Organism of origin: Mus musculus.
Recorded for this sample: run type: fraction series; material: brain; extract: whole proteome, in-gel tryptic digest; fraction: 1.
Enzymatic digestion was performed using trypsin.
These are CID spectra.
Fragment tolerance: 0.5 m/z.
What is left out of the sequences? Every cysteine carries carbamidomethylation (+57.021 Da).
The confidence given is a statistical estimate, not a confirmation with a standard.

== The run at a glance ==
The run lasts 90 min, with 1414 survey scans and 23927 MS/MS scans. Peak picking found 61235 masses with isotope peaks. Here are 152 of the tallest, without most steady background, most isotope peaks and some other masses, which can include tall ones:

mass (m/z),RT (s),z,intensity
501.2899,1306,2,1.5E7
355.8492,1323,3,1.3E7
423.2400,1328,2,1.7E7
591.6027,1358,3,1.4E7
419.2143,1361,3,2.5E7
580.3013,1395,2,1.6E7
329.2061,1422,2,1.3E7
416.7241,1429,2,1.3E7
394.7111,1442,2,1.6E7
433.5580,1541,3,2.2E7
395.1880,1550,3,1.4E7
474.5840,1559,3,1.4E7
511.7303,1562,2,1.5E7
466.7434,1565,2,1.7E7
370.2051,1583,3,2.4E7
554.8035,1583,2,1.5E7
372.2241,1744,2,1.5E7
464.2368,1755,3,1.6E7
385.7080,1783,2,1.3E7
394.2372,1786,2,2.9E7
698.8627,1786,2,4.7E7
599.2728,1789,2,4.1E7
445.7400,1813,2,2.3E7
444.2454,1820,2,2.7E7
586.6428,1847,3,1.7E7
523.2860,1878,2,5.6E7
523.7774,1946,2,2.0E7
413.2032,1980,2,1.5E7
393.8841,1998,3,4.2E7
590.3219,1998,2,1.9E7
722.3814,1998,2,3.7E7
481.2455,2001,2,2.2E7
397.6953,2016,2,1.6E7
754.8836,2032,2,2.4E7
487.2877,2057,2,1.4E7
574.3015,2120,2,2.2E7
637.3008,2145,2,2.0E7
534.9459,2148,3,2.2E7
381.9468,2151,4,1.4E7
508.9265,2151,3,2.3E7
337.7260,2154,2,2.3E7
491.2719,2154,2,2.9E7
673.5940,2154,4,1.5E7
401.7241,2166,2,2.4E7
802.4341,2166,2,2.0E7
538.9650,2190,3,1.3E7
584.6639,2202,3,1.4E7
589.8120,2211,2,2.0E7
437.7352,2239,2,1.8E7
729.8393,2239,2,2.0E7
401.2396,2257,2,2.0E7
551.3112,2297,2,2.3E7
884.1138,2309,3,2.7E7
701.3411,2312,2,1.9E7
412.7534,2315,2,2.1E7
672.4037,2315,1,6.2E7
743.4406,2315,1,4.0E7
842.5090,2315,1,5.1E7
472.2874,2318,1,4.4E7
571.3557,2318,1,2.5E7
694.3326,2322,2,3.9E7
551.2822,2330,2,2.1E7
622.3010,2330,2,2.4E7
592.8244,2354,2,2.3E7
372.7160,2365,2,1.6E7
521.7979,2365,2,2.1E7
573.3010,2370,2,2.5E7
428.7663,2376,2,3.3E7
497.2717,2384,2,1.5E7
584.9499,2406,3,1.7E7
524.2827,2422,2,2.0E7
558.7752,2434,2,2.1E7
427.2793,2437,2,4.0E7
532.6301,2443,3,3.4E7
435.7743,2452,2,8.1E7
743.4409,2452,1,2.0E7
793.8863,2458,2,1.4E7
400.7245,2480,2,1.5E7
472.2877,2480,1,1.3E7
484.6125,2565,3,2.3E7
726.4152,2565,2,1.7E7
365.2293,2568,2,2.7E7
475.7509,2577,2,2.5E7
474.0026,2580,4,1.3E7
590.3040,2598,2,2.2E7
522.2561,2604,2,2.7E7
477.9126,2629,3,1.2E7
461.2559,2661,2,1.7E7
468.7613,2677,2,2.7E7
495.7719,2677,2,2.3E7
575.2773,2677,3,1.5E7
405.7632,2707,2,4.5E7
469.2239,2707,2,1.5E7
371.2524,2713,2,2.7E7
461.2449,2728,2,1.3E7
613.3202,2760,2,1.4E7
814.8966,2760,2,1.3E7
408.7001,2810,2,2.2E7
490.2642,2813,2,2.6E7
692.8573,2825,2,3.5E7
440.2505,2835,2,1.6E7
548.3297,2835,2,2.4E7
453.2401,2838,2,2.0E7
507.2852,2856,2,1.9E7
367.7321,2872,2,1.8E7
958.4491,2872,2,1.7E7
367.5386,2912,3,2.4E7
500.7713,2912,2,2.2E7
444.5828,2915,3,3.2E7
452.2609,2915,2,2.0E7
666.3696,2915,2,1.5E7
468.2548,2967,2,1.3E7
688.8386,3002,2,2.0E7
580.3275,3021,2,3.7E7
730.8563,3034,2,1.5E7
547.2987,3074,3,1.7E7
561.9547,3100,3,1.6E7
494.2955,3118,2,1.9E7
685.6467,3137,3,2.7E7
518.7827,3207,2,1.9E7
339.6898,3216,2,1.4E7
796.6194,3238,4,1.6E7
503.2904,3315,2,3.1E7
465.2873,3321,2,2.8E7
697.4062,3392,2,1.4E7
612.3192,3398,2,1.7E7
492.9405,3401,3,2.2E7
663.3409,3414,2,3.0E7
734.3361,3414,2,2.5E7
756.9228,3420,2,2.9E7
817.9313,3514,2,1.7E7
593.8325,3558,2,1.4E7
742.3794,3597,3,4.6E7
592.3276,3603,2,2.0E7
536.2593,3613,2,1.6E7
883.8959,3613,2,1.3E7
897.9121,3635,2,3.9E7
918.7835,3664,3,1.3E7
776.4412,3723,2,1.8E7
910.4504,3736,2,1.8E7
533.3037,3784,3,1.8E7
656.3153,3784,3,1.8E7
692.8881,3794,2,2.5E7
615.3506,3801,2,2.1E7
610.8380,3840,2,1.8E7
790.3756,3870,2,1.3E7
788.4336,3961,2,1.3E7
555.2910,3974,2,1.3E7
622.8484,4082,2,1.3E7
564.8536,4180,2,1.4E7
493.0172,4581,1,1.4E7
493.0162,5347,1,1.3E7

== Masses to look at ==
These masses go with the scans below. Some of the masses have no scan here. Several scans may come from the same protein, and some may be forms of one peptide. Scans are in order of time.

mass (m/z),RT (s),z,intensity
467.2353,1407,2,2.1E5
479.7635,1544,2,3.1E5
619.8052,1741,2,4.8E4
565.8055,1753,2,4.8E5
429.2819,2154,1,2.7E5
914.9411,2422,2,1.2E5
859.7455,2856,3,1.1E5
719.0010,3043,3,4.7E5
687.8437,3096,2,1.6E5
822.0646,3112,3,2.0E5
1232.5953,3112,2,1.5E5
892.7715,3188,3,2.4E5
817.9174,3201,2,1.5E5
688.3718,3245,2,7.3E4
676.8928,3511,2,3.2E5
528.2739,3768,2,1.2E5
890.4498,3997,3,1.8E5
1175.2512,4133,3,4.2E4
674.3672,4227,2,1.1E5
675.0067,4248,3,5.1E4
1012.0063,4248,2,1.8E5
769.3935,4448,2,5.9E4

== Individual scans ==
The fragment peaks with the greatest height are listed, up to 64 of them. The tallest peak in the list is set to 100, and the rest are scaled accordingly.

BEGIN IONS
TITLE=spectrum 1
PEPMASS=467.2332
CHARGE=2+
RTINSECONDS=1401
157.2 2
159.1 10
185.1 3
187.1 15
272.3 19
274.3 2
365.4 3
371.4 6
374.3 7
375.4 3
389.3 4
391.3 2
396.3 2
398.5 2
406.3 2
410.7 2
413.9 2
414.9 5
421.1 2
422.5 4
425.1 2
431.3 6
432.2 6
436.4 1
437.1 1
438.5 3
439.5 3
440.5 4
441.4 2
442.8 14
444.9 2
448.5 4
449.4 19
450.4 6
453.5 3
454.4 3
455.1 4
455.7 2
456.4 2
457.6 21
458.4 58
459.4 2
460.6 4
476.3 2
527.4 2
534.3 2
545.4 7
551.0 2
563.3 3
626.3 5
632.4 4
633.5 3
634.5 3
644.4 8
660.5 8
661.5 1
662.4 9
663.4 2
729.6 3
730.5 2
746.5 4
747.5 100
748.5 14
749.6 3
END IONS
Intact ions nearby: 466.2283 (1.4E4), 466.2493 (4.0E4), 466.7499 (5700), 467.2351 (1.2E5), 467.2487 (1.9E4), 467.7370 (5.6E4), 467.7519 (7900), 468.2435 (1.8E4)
Proposed peptide: SVSDSSVPR
Confidence in the match: 99%
Other candidates: none
Protein: Bridge-like lipid transfer protein family member 1 (Bltp1, A2AAE1)
Fragment ions:
ion	m/z
y(2)	272.3
y(3)	371.4
y(6)	660.5
y(7)	747.5
y(7)++	374.3
b(2)	187.1
b(4)	389.3
b(5)	476.3
b(6)	563.3
b(7)	662.4
y(4)-H2O	440.5
y(7)-H2O	729.6
b(7)-H2O	644.4
a(2)	159.1
a(7)	634.5
y(6) isotope	661.5
b(7) isotope	663.4
y(7) isotope	748.5

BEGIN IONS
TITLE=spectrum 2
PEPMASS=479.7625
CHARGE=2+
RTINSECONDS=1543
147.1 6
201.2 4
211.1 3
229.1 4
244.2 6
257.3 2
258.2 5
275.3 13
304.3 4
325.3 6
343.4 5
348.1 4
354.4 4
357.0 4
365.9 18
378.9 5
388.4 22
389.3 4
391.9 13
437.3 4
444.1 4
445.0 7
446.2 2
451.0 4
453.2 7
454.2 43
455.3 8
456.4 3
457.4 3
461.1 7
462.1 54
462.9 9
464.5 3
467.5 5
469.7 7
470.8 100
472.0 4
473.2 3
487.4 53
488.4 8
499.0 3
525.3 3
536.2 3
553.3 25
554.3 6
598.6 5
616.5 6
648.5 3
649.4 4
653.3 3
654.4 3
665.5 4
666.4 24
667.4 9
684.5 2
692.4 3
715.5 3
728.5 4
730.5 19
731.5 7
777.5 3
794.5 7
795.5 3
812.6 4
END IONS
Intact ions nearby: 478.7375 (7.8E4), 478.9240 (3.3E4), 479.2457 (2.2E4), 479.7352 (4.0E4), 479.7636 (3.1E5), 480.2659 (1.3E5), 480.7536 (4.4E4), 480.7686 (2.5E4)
Proposed peptide: EVNEVIQK
Confidence in the match: 99%
Other candidates: none
Protein: Bridge-like lipid transfer protein family member 1 (Bltp1, A2AAE1)
Fragment ions:
ion	m/z
y(1)	147.1
y(2)	275.3
y(3)	388.4
y(4)	487.4
y(5)	616.5
y(6)	730.5
y(6)++	365.9
b(2)	229.1
b(6)	684.5
y(2)-H2O	257.3
y(2)-NH3	258.2
b(2)-H2O	211.1
b(3)-H2O	325.3
b(4)-H2O	454.2
b(5)-H2O	553.3
b(6)-H2O	666.4
b(7)-H2O	794.5
a(2)	201.2
p-H2O++	470.8
y(3) isotope	389.3
y(4) isotope	488.4
y(6) isotope	731.5

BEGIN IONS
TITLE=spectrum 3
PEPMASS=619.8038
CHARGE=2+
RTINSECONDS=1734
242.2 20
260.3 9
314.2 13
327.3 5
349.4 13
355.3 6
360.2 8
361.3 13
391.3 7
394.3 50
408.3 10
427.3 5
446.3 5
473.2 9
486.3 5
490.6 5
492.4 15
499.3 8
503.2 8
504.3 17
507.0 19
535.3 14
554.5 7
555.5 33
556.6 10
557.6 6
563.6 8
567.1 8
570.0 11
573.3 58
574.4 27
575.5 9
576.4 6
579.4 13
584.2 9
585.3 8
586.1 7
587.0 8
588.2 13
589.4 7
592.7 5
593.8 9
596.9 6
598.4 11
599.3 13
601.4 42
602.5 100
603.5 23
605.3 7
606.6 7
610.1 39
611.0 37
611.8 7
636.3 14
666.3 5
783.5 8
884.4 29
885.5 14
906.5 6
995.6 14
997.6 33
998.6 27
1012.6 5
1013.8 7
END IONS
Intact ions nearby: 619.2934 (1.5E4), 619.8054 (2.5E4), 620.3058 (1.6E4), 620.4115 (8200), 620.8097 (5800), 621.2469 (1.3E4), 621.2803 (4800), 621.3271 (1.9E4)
Proposed peptide: IQITM(+15.99)GSTESR
Confidence in the match: 99%
Other candidates: none
Protein: Bridge-like lipid transfer protein family member 1 (Bltp1, A2AAE1)
Fragment ions:
ion	m/z
y(3)	391.3
y(4)	492.4
y(5)	579.4
y(6)	636.3
y(7)	783.5
y(8)	884.4
y(9)	997.6
y(9)++	499.3
y(10)++	563.6
b(2)	242.2
b(3)	355.3
a(3)	327.3
y(8) isotope	885.5

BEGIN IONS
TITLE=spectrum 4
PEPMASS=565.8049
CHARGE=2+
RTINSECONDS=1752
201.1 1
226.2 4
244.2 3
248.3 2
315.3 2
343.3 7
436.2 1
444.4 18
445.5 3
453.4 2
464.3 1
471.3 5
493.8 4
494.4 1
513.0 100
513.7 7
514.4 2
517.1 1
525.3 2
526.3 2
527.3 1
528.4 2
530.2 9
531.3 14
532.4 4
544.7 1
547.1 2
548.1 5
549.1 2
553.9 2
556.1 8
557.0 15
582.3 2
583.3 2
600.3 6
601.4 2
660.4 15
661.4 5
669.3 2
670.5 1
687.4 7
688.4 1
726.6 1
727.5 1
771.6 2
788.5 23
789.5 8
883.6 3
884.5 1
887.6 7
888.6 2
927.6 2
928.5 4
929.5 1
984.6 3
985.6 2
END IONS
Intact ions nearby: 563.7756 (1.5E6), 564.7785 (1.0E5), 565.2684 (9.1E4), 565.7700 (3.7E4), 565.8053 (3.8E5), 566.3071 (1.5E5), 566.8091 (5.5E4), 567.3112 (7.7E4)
Proposed peptide: GSVVQESPVTK
Confidence in the match: 99%
Other candidates: none
Protein: Bridge-like lipid transfer protein family member 1 (Bltp1, A2AAE1)
Fragment ions:
ion	m/z
y(2)	248.3
y(5)	531.3
y(6)	660.4
y(7)	788.5
y(8)	887.6
b(3)	244.2
b(4)	343.3
b(5)	471.3
b(6)	600.3
b(7)	687.4
b(9)	883.6
b(10)	984.6
b(3)-H2O	226.2
b(5)-H2O	453.4
b(6)-H2O	582.3
b(7)-H2O	669.3
a(4)	315.3
y(4) or y(8)++	444.4
p-H2O++	557.0
y(5) isotope	532.4
b(6) isotope	601.4
y(6) isotope	661.4
b(7)-H2O isotope	670.5
b(7) isotope	688.4
y(7) isotope	789.5
b(9) isotope	884.5
y(8) isotope	888.6
b(10) isotope	985.6

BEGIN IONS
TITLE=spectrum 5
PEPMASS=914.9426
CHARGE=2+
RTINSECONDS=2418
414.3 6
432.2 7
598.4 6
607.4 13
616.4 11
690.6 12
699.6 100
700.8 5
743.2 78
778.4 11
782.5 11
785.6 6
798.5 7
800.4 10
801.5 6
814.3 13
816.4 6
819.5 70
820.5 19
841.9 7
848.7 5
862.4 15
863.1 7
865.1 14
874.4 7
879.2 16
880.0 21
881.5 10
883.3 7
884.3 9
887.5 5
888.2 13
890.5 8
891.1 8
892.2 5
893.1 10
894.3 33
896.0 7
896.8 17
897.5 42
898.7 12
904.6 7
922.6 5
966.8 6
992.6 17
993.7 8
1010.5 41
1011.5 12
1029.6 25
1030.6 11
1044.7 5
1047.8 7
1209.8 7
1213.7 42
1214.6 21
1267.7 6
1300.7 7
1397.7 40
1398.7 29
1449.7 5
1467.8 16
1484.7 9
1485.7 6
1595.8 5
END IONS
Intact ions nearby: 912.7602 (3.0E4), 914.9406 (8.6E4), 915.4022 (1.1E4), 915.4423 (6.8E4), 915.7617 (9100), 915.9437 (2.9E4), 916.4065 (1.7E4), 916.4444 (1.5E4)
Proposed peptide: DSAASPSPSPLPCTVQSK
Confidence in the match: 99%
Other candidates: none
Protein: Bridge-like lipid transfer protein family member 1 (Bltp1, A2AAE1)
Fragment ions:
ion	m/z
y(7)	819.5
y(9)	1029.6
y(11)	1213.7
y(11)++	607.4
y(12)	1300.7
y(13)	1397.7
y(13)++	699.6
y(14)	1484.7
y(14)++	743.2
y(15)++	778.4
b(5)	432.2
b(7)	616.4
b(9)	800.4
b(10)	897.5
b(11)	1010.5
b(13)	1267.7
b(16)	1595.8
y(13)-H2O++	690.6
b(5)-H2O	414.3
b(9)-H2O	782.5
b(11)-H2O	992.6
b(15)-H2O	1449.7
b(15) or y(14)-NH3	1467.8
y(7) isotope	820.5
b(10) isotope	898.7
b(11)-H2O isotope	993.7
y(9) isotope	1030.6
y(11) isotope	1214.6
y(13) isotope	1398.7
y(14) isotope	1485.7

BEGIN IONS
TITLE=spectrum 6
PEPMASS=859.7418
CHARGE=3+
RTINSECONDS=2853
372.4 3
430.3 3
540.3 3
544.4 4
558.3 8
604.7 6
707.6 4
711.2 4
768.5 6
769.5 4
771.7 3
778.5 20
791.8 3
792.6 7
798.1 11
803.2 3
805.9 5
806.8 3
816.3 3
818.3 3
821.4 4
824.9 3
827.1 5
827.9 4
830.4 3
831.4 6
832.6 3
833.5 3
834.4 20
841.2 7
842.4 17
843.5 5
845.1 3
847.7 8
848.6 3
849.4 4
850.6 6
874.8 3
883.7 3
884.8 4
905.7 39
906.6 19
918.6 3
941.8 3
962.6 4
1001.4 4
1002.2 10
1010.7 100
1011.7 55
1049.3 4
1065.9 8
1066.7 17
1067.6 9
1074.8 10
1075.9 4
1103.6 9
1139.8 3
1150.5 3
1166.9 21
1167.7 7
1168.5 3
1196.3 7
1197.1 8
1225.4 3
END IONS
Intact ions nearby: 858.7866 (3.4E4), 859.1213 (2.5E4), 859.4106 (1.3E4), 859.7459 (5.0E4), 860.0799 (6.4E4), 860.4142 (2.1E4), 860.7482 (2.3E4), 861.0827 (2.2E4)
Proposed peptide: VSGGEQPIPLWNEHDGTTDGDKPK
Confidence in the match: 90%
Other candidates: none
Protein: Bridge-like lipid transfer protein family member 1 (Bltp1, A2AAE1)
Fragment ions:
ion	m/z
y(3)	372.4
y(5)	544.4
y(9)	918.6
y(16)++	905.7
y(18)++	1010.7
y(19)++	1074.8
y(22)++	1196.3
y(22)+++	798.1
b(5)	430.3
b(6)	558.3
b(8)	768.5
b(15)++	830.4
b(21)++	1103.6
b(6)-H2O	540.3

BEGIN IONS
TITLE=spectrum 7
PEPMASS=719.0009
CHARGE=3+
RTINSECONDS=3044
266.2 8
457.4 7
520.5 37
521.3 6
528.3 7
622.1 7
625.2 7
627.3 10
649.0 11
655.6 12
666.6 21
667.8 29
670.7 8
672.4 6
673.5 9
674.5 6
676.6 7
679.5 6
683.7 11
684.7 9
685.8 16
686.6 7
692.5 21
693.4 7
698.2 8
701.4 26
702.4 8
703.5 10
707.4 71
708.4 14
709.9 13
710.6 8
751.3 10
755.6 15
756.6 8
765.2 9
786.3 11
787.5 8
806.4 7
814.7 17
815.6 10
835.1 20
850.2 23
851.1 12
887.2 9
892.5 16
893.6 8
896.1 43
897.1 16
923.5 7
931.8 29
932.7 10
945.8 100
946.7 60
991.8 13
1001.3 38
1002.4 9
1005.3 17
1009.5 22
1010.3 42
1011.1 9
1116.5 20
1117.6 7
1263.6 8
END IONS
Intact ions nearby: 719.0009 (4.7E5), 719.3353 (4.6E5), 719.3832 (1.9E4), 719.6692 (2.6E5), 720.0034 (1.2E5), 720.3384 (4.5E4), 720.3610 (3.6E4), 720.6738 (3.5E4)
Proposed peptide: HQVYEEAGSDFHQVAYFK
Confidence in the match: 99%
Other candidates: none
Protein: Bridge-like lipid transfer protein family member 1 (Bltp1, A2AAE1)
Fragment ions:
ion	m/z
y(5)	627.3
y(6)	755.6
y(7)	892.5
y(8)++	520.5
y(12)++	685.8
y(15)++	896.1
y(16)++	945.8
y(17)++	1009.5
y(17)+++	673.5
b(2)	266.2
b(6)	786.3
b(9)	1001.3
b(10)	1116.5
b(11)	1263.6
b(13)++	765.2
b(15)++	850.2
b(16)++	931.8
b(17)++	1005.3
y(12)-H2O++	676.6
y(14)++ or b(14)++	814.7
y(6) isotope	756.6
y(7) isotope	893.6
b(9) isotope	1002.4
b(10) isotope	1117.6

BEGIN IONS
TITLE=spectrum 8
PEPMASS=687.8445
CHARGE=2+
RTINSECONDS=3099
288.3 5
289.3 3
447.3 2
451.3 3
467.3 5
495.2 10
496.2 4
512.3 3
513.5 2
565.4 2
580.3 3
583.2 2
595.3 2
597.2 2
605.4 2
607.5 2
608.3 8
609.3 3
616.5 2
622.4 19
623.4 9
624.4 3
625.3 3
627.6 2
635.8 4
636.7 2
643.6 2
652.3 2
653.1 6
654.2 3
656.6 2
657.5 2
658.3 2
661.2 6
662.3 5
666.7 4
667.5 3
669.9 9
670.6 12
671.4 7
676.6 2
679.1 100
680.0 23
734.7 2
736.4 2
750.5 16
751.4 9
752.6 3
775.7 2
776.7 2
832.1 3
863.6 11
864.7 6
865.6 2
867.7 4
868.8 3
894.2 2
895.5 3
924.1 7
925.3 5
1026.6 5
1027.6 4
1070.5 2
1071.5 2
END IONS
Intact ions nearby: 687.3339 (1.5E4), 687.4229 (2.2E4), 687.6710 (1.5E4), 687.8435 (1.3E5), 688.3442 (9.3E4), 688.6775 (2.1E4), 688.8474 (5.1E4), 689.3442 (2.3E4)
Proposed peptide: QGYYLQGNYLR
Confidence in the match: 99%
Other candidates: none
Protein: Bridge-like lipid transfer protein family member 1 (Bltp1, A2AAE1)
Fragment ions:
ion	m/z
y(2)	288.3
y(3)	451.3
y(4)	565.4
y(5)	622.4
y(6)	750.5
y(7)	863.6
y(8)	1026.6
b(4)	512.3
y(5)-NH3	605.4
b(4)-NH3	495.2
b(5)-NH3	608.3
b(6)-NH3	736.4
b(9)-NH3	1070.5
p-H2O++	679.1
b(4)-NH3 isotope	496.2
b(5)-NH3 isotope	609.3
y(5) isotope	623.4
y(6) isotope	751.4
y(7) isotope	864.7
y(8) isotope	1027.6

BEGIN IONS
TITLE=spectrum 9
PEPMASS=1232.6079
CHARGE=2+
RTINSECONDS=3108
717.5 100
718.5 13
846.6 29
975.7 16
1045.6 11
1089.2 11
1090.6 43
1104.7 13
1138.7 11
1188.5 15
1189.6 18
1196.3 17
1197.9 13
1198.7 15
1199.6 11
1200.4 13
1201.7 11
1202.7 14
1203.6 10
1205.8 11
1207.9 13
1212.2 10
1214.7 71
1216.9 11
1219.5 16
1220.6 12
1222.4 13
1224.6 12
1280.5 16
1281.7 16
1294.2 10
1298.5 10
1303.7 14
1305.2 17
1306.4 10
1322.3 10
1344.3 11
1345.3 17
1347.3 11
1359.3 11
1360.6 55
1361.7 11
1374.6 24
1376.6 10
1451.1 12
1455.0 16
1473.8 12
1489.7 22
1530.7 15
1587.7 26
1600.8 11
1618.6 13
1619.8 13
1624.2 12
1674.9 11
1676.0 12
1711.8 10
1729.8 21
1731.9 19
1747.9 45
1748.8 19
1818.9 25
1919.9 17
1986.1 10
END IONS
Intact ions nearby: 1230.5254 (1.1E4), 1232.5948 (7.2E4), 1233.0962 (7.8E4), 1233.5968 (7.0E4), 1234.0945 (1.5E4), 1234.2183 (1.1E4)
Proposed peptide: STVSGLTSGSGGLGNVDEEPTSVTGR
Confidence in the match: 90%
Other candidates: none
Protein: Bridge-like lipid transfer protein family member 1 (Bltp1, A2AAE1)
Fragment ions:
ion	m/z
y(7)	717.5
y(8)	846.6
y(9)	975.7
y(10)	1090.6
y(11)	1189.6
y(12)	1303.7
y(13)	1360.6
y(14)	1473.8
y(15)	1530.7
y(16)	1587.7
y(17)	1674.9
y(18)	1731.9
y(19)	1818.9
y(20)	1919.9
y(22)++	1045.6
y(23)++	1089.2
y(24)++	1138.7
b(13)	1104.7
b(16)	1374.6
b(17)	1489.7
b(19)	1747.9
b(18)-H2O	1600.8
b(19)-H2O	1729.8
y(7) isotope	718.5
y(13) isotope	1361.7
y(17) isotope	1676.0
b(19) isotope	1748.8

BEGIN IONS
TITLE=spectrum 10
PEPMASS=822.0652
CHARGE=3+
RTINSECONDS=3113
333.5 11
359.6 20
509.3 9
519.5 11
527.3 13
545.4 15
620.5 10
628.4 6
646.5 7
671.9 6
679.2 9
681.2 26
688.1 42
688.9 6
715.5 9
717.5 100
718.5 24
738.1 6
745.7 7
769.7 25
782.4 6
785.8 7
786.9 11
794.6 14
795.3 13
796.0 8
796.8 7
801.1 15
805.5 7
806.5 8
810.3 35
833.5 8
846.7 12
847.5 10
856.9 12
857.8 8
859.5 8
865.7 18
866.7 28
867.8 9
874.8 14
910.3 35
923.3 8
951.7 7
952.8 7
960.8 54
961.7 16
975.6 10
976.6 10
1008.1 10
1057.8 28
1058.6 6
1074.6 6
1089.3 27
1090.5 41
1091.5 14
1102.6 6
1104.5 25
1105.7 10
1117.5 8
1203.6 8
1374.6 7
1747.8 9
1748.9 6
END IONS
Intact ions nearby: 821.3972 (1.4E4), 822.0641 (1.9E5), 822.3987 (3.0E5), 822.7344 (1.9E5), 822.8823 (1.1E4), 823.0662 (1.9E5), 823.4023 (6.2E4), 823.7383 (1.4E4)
Same neutral mass as scan 9, at another charge and at about the same time. Recurring here: that scan's b(13), b(16), b(19), y(7), y(8), y(9), y(10) and y(23)++.
Proposed peptide: STVSGLTSGSGGLGNVDEEPTSVTGR
Confidence in the match: 99%
Other candidates: none
Protein: Bridge-like lipid transfer protein family member 1 (Bltp1, A2AAE1)
Fragment ions:
ion	m/z
y(3)	333.5
y(5)	519.5
y(6)	620.5
y(7)	717.5
y(7)++	359.6
y(8)	846.7
y(9)	975.6
y(10)	1090.5
y(13)++	681.2
y(16)++	794.6
y(18)++	866.7
y(19)++	910.3
y(20)++	960.8
y(23)++	1089.3
b(6)	545.4
b(7)	646.5
b(13)	1104.5
b(16)	1374.6
b(16)++	688.1
b(17)++	745.7
b(18)++	810.3
b(19)	1747.8
b(19)++	874.8
b(20)++	923.3
b(24)++	1117.5
y(13)-H2O++	671.9
y(20)-H2O++	951.7
b(6)-H2O	527.3
b(7)-H2O	628.4
b(8)-H2O	715.5
b(10)-H2O	859.5
b(16)-H2O++	679.2
b(18)-H2O++	801.1
b(19)-H2O++	865.7
b(23)-H2O++	1057.8
b(22)-H2O++ or y(21)-H2O++	1008.1
y(7) isotope	718.5
y(10) isotope	1091.5
b(19) isotope	1748.9

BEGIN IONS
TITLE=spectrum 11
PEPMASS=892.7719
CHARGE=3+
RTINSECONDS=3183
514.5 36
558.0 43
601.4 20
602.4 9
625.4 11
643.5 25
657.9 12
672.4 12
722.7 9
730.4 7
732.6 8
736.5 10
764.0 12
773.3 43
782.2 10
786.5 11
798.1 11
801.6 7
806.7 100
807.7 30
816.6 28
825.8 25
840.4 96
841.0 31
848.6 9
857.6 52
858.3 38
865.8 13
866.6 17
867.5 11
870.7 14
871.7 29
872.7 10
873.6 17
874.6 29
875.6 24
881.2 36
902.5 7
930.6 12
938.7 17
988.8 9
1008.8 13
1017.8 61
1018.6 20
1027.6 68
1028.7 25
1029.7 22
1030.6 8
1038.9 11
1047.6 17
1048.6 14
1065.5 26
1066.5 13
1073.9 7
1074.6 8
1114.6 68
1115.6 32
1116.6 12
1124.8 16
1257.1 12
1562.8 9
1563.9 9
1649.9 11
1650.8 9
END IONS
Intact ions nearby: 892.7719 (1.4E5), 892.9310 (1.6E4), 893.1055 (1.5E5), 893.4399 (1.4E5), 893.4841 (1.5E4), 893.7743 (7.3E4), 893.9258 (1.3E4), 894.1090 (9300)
Proposed peptide: GELETLGTTYPAETVSPGSNAPQTGAK
Confidence in the match: 99%
Other candidates: none
Protein: Bridge-like lipid transfer protein family member 1 (Bltp1, A2AAE1)
Fragment ions:
ion	m/z
y(6)	601.4
y(7)	672.4
y(8)	786.5
y(9)	873.6
y(10)	930.6
y(11)	1027.6
y(11)++	514.5
y(12)	1114.6
y(12)++	558.0
y(14)++	657.9
y(15)++	722.7
y(17)++	806.7
y(19)++	938.7
y(21)++	1017.8
y(22)++	1073.9
y(23)++	1124.8
b(6)	643.5
b(8)	801.6
b(9)	902.5
b(10)	1065.5
b(14)++	732.6
b(15)	1562.8
b(15)++	782.2
b(16)	1649.9
b(16)++	825.8
b(21)++	1038.9
b(6)-H2O	625.4
b(10)-H2O	1047.6
b(15)-H2O++	773.3
b(16)-H2O++	816.6
y(6) isotope	602.4
y(11) isotope	1028.7
b(10)-H2O isotope	1048.6
b(10) isotope	1066.5
y(12) isotope	1115.6
b(15) isotope	1563.9
b(16) isotope	1650.8

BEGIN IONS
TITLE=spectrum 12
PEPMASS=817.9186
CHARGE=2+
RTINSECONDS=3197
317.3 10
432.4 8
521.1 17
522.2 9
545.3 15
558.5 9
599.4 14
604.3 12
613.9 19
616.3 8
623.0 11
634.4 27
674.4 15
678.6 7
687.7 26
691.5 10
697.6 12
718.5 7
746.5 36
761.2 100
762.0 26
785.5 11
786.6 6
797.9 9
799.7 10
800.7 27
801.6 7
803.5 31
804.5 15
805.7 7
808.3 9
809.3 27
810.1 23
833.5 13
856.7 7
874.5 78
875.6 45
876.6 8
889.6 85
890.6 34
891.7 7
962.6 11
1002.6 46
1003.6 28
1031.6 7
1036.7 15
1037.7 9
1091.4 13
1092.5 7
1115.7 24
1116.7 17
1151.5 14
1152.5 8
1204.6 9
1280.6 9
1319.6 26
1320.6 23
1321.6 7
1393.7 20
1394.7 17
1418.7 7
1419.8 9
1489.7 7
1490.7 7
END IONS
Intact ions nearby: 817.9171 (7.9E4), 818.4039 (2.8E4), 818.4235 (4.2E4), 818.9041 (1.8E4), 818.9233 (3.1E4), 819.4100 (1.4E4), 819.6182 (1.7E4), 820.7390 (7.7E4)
Proposed peptide: IQLEDFPTSPTSTAK
Confidence in the match: 99%
Other candidates: none
Protein: Bridge-like lipid transfer protein family member 1 (Bltp1, A2AAE1)
Fragment ions:
ion	m/z
y(6)	604.3
y(7)	691.5
y(9)	889.6
y(10)	1036.7
y(11)	1151.5
y(12)	1280.6
y(13)	1393.7
y(13)++	697.6
y(14)++	761.2
b(5)	599.4
b(6)	746.5
b(9)	1031.6
y(7)-NH3	674.4
a(6)	718.5
p-H2O++	809.3
y(9) isotope	890.6
y(10) isotope	1037.7
y(11) isotope	1152.5
y(13) isotope	1394.7

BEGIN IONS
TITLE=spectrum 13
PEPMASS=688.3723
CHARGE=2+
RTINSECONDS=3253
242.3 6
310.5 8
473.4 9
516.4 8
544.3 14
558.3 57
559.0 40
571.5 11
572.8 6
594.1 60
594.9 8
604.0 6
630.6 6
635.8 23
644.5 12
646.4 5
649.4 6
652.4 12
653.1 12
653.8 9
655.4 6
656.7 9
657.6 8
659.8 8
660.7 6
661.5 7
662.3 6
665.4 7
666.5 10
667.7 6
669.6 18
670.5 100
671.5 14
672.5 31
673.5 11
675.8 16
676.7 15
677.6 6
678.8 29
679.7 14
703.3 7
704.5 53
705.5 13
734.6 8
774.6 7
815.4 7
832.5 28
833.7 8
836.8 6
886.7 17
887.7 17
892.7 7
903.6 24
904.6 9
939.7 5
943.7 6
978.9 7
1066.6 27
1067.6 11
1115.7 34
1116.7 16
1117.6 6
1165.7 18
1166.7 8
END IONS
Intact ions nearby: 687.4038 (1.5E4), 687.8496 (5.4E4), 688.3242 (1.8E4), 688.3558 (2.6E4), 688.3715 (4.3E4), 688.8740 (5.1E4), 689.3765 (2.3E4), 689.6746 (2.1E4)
Proposed peptide: PIVYAQPVAFDR
Confidence in the match: 99%
Other candidates: none
Protein: Bridge-like lipid transfer protein family member 1 (Bltp1, A2AAE1)
Fragment ions:
ion	m/z
y(6)	704.5
y(7)	832.5
y(8)	903.6
y(9)	1066.6
y(10)	1165.7
b(4)	473.4
b(5)	544.3
b(6)	672.5
b(9)	939.7
y(7)-NH3	815.4
b(6)-NH3	655.4
a(5)	516.4
a(6)	644.5
b(6) isotope	673.5
y(6) isotope	705.5
y(7) isotope	833.7
y(8) isotope	904.6
y(9) isotope	1067.6
y(10) isotope	1166.7

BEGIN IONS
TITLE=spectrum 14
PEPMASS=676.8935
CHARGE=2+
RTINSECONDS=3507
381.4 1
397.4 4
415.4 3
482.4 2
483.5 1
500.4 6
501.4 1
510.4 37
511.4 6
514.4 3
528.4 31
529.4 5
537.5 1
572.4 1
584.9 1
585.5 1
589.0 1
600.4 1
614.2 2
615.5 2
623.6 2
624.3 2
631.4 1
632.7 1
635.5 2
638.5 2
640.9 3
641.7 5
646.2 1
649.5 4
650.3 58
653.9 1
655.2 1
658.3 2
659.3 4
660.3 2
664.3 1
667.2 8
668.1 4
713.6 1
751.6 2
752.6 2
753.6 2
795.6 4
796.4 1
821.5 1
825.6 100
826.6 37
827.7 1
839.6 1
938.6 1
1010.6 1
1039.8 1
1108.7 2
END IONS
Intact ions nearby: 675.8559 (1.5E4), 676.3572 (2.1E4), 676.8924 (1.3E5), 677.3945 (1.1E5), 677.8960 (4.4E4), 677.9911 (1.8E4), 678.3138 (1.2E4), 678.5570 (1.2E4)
Proposed peptide: ALETIPITPIER
Confidence in the match: 98%
Other candidates: none
Protein: Bridge-like lipid transfer protein family member 1 (Bltp1, A2AAE1)
Fragment ions:
ion	m/z
y(4)	514.4
y(7)	825.6
y(11)++	641.7
b(4)	415.4
b(5)	528.4
b(4)-H2O	397.4
b(5)-H2O	510.4
a(5)	500.4
b(5)-H2O isotope	511.4
b(5) isotope	529.4
y(7) isotope	826.6

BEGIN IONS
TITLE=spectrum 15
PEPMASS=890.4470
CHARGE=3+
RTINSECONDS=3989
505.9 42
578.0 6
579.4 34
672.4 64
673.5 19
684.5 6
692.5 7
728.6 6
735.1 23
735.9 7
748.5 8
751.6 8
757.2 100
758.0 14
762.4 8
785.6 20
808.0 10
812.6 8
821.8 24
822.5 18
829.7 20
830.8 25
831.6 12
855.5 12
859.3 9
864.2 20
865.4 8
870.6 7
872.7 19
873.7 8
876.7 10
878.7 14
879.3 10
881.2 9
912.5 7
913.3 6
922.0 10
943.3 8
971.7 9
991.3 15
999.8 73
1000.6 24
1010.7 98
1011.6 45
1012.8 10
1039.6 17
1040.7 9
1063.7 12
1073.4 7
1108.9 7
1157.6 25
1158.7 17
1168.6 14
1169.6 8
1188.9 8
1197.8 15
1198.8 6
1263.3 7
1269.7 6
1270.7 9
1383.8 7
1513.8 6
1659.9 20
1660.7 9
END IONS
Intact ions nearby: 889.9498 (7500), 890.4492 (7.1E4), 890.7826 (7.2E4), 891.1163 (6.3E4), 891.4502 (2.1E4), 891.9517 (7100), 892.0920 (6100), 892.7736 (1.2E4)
Proposed peptide: TPTSVNQTPIETNEFPQLPEGLEK
Confidence in the match: 99%
Other candidates: none
Protein: Bridge-like lipid transfer protein family member 1 (Bltp1, A2AAE1)
Fragment ions:
ion	m/z
y(6)	672.4
y(7)	785.6
y(9)	1010.7
y(9)++	505.9
y(10)	1157.6
y(10)++	579.4
y(13)++	751.6
y(15)++	872.7
y(17)++	971.7
b(7)	728.6
b(10)	1039.6
b(11)	1168.6
b(13)	1383.8
b(14)++	757.2
b(15)	1659.9
b(15)++	830.8
b(16)++	879.3
b(17)++	943.3
b(18)++	999.8
b(22)++	1197.8
b(8)-NH3	812.6
b(22)-H2O++	1188.9
y(6) isotope	673.5
y(9) isotope	1011.6
b(10) isotope	1040.7
y(10) isotope	1158.7
b(11) isotope	1169.6
b(15) isotope	1660.7

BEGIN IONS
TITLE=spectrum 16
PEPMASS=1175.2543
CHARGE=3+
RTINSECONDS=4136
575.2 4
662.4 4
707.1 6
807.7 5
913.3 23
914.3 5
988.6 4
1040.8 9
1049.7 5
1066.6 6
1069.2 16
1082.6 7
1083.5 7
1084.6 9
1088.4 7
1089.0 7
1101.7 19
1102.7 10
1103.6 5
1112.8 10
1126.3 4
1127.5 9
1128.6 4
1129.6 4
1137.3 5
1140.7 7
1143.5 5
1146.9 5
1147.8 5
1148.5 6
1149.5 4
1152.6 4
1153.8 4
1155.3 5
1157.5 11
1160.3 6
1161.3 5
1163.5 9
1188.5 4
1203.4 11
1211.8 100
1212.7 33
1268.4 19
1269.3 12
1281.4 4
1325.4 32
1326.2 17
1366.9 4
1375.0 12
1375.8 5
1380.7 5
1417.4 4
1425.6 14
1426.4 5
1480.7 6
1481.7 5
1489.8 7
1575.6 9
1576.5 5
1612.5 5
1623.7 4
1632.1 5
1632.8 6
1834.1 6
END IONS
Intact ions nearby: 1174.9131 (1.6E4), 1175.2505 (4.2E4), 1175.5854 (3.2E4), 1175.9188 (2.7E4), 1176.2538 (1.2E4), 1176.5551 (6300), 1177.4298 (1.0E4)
Proposed peptide: LFLGDQTVNLPTSGPGTPDSIEGVSQ(+0.98)HLSPESSR
Confidence in the match: 50%
Other candidates: LFLGDQTVNLPTSGPGTPDSIEGVSQHLSPESSR isolated at M+1 (40%)
Protein: Bridge-like lipid transfer protein family member 1 (Bltp1, A2AAE1)
Fragment ions for the leading candidate:
ion	m/z
y(5)	575.2
y(6)	662.4
y(17)++	913.3
y(20)++	1040.8
y(22)++	1112.8
y(23)++	1163.5
y(24)++	1211.8
y(25)++	1268.4
y(26)++	1325.4
y(29)++	1489.8
y(31)++	1575.6
b(9)	988.6
b(10)	1101.7
b(10)-H2O	1083.5
b(10)-NH3	1084.6
y(24)-H2O++ or y(24)-NH3++	1203.4
y(27)++ or b(27)++	1375.0
y(28)++ or b(14)-H2O	1425.6
b(10) isotope	1102.7

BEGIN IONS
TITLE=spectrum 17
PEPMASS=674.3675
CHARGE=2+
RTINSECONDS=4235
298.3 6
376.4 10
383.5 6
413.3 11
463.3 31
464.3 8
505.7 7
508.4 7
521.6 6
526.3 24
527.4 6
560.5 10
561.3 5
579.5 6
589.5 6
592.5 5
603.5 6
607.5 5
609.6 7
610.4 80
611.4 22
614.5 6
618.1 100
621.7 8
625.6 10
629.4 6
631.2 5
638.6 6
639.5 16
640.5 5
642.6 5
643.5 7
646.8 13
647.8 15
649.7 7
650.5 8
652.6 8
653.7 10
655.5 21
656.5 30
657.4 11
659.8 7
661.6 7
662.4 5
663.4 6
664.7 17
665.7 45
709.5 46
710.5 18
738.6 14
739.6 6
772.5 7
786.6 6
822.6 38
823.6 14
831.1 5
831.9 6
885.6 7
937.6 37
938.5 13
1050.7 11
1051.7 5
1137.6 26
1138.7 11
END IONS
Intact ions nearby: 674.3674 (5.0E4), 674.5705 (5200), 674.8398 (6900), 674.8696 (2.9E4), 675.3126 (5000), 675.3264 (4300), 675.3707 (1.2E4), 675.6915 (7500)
Proposed peptide: LPSLDLVFSSNR
Confidence in the match: 99%
Other candidates: none
Protein: Bridge-like lipid transfer protein family member 1 (Bltp1, A2AAE1)
Fragment ions:
ion	m/z
y(3)	376.4
y(4)	463.3
y(5)	610.4
y(6)	709.5
y(7)	822.6
y(8)	937.6
y(9)	1050.7
y(10)	1137.6
y(11)++	618.1
b(3)	298.3
b(5)	526.3
b(6)	639.5
b(7)	738.6
b(8)	885.6
y(10)-H2O++	560.5
b(5)-H2O	508.4
a(4)	383.5
p-H2O++	665.7
y(4) isotope	464.3
b(5) isotope	527.4
y(5) isotope	611.4
b(6) isotope	640.5
y(6) isotope	710.5
b(7) isotope	739.6
y(7) isotope	823.6
y(8) isotope	938.5
y(9) isotope	1051.7
y(10) isotope	1138.7

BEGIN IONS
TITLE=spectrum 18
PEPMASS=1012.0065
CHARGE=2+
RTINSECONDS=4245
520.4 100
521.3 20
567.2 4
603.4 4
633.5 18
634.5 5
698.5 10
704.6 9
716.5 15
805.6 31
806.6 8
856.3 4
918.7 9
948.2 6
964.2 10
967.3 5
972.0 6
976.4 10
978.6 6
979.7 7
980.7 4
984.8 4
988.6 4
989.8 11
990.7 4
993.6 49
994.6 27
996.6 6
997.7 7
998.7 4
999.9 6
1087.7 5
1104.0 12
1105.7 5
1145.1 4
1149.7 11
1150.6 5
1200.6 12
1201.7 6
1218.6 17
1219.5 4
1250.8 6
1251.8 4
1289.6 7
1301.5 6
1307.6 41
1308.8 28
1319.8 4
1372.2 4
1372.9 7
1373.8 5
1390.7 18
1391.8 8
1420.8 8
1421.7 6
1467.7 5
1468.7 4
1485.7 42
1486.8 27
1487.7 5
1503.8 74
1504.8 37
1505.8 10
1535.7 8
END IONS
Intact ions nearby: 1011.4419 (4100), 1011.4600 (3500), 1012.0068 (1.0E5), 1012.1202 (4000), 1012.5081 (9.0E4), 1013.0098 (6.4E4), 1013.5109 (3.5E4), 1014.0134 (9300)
Proposed peptide: GLDTTDIGTCAITAIPFEK
Confidence in the match: 99%
Other candidates: none
Protein: Bridge-like lipid transfer protein family member 1 (Bltp1, A2AAE1)
Fragment ions:
ion	m/z
y(4)	520.4
y(5)	633.5
y(6)	704.6
y(7)	805.6
y(8)	918.7
y(9)	989.8
y(10)	1149.7
y(11)	1250.8
y(12)	1307.6
y(13)	1420.8
y(14)	1535.7
b(6)	603.4
b(7)	716.5
b(11)	1105.7
b(12)	1218.6
b(13)	1319.8
b(14)	1390.7
b(15)	1503.8
y(12)-H2O	1289.6
b(7)-H2O	698.5
b(11)-H2O	1087.7
b(12)-H2O	1200.6
b(14)-H2O	1372.9
b(15)-H2O	1485.7
y(4) isotope	521.3
y(5) isotope	634.5
y(7) isotope	806.6
y(9) isotope	990.7
y(10) isotope	1150.6
b(12)-H2O isotope	1201.7
b(12) isotope	1219.5
y(11) isotope	1251.8
y(12) isotope	1308.8
b(14)-H2O isotope	1373.8
b(14) isotope	1391.8
y(13) isotope	1421.7
b(15)-H2O isotope	1486.8
b(15) isotope	1504.8

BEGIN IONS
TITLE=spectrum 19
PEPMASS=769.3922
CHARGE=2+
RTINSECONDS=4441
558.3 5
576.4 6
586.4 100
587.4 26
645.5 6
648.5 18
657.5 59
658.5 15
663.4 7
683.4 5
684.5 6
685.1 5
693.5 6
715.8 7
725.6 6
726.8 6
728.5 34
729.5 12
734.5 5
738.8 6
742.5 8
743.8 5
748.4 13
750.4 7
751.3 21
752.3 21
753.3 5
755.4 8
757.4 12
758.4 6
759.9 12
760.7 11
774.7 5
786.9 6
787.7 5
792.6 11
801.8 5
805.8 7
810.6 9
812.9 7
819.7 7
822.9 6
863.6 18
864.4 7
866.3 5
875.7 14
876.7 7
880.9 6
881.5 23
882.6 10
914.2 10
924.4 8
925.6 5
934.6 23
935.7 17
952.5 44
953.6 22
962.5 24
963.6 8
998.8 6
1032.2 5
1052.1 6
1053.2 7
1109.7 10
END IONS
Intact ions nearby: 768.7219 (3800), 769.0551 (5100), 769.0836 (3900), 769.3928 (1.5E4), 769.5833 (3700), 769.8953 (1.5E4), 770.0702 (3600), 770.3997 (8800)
Proposed peptide: EIWFSFAAPTNVR
Confidence in the match: 99%
Other candidates: none
Protein: Bridge-like lipid transfer protein family member 1 (Bltp1, A2AAE1)
Fragment ions:
ion	m/z
y(5)	586.4
y(6)	657.5
y(7)	728.5
y(8)	875.7
y(9)	962.5
y(10)	1109.7
y(11)++	648.5
b(4)	576.4
b(5)	663.4
b(6)	810.6
b(7)	881.5
b(8)	952.5
b(5)-H2O	645.5
b(7)-H2O	863.6
b(8)-H2O	934.6
y(5) isotope	587.4
y(6) isotope	658.5
y(7) isotope	729.5
b(7)-H2O isotope	864.4
y(8) isotope	876.7
b(7) isotope	882.6
b(8)-H2O isotope	935.7
b(8) isotope	953.6
y(9) isotope	963.6

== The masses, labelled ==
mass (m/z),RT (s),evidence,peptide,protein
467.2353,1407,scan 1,SVSDSSVPR,Bltp1
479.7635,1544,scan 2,EVNEVIQK,Bltp1
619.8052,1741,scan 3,IQITM(+15.99)GSTESR,Bltp1
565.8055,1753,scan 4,GSVVQESPVTK,Bltp1
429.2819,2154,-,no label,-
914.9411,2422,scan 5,DSAASPSPSPLPCTVQSK,Bltp1
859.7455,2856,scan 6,VSGGEQPIPLWNEHDGTTDGDKPK,Bltp1
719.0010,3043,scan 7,HQVYEEAGSDFHQVAYFK,Bltp1
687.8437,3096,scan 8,QGYYLQGNYLR,Bltp1
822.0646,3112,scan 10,STVSGLTSGSGGLGNVDEEPTSVTGR,Bltp1
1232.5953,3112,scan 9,STVSGLTSGSGGLGNVDEEPTSVTGR,Bltp1
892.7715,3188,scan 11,GELETLGTTYPAETVSPGSNAPQTGAK,Bltp1
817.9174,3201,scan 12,IQLEDFPTSPTSTAK,Bltp1
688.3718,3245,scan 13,PIVYAQPVAFDR,Bltp1
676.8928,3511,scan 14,ALETIPITPIER,Bltp1
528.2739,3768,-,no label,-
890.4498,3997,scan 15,TPTSVNQTPIETNEFPQLPEGLEK,Bltp1
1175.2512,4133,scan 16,LFLGDQTVNLPTSGPGTPDSIEGVSQ(+0.98)HLSPESSR (uncertain),Bltp1
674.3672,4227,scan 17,LPSLDLVFSSNR,Bltp1
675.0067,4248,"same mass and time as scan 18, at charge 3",GLDTTDIGTCAITAIPFEK,Bltp1
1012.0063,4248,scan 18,GLDTTDIGTCAITAIPFEK,Bltp1
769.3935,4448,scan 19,EIWFSFAAPTNVR,Bltp1

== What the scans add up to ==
- Scans 1, 2, 3, 4, 5, 6, 7, 8, 9, 10, 11, 12, 13, 14, 15, 16, 17, 18 and 19: 18 peptides of Bridge-like lipid transfer protein family member 1 (Bltp1, A2AAE1). These scans cover residues 1833-1851, 2005-2017, 2362-2372, 2846-2860, 2950-2973, 3080-3090, 3120-3151, 3223-3240, 3269-3280, 3918-3935, 3989-4000, 4070-4108, 4172-4197, 4280-4313, 4367-4375 and 4494-4504 of its 5005 residues.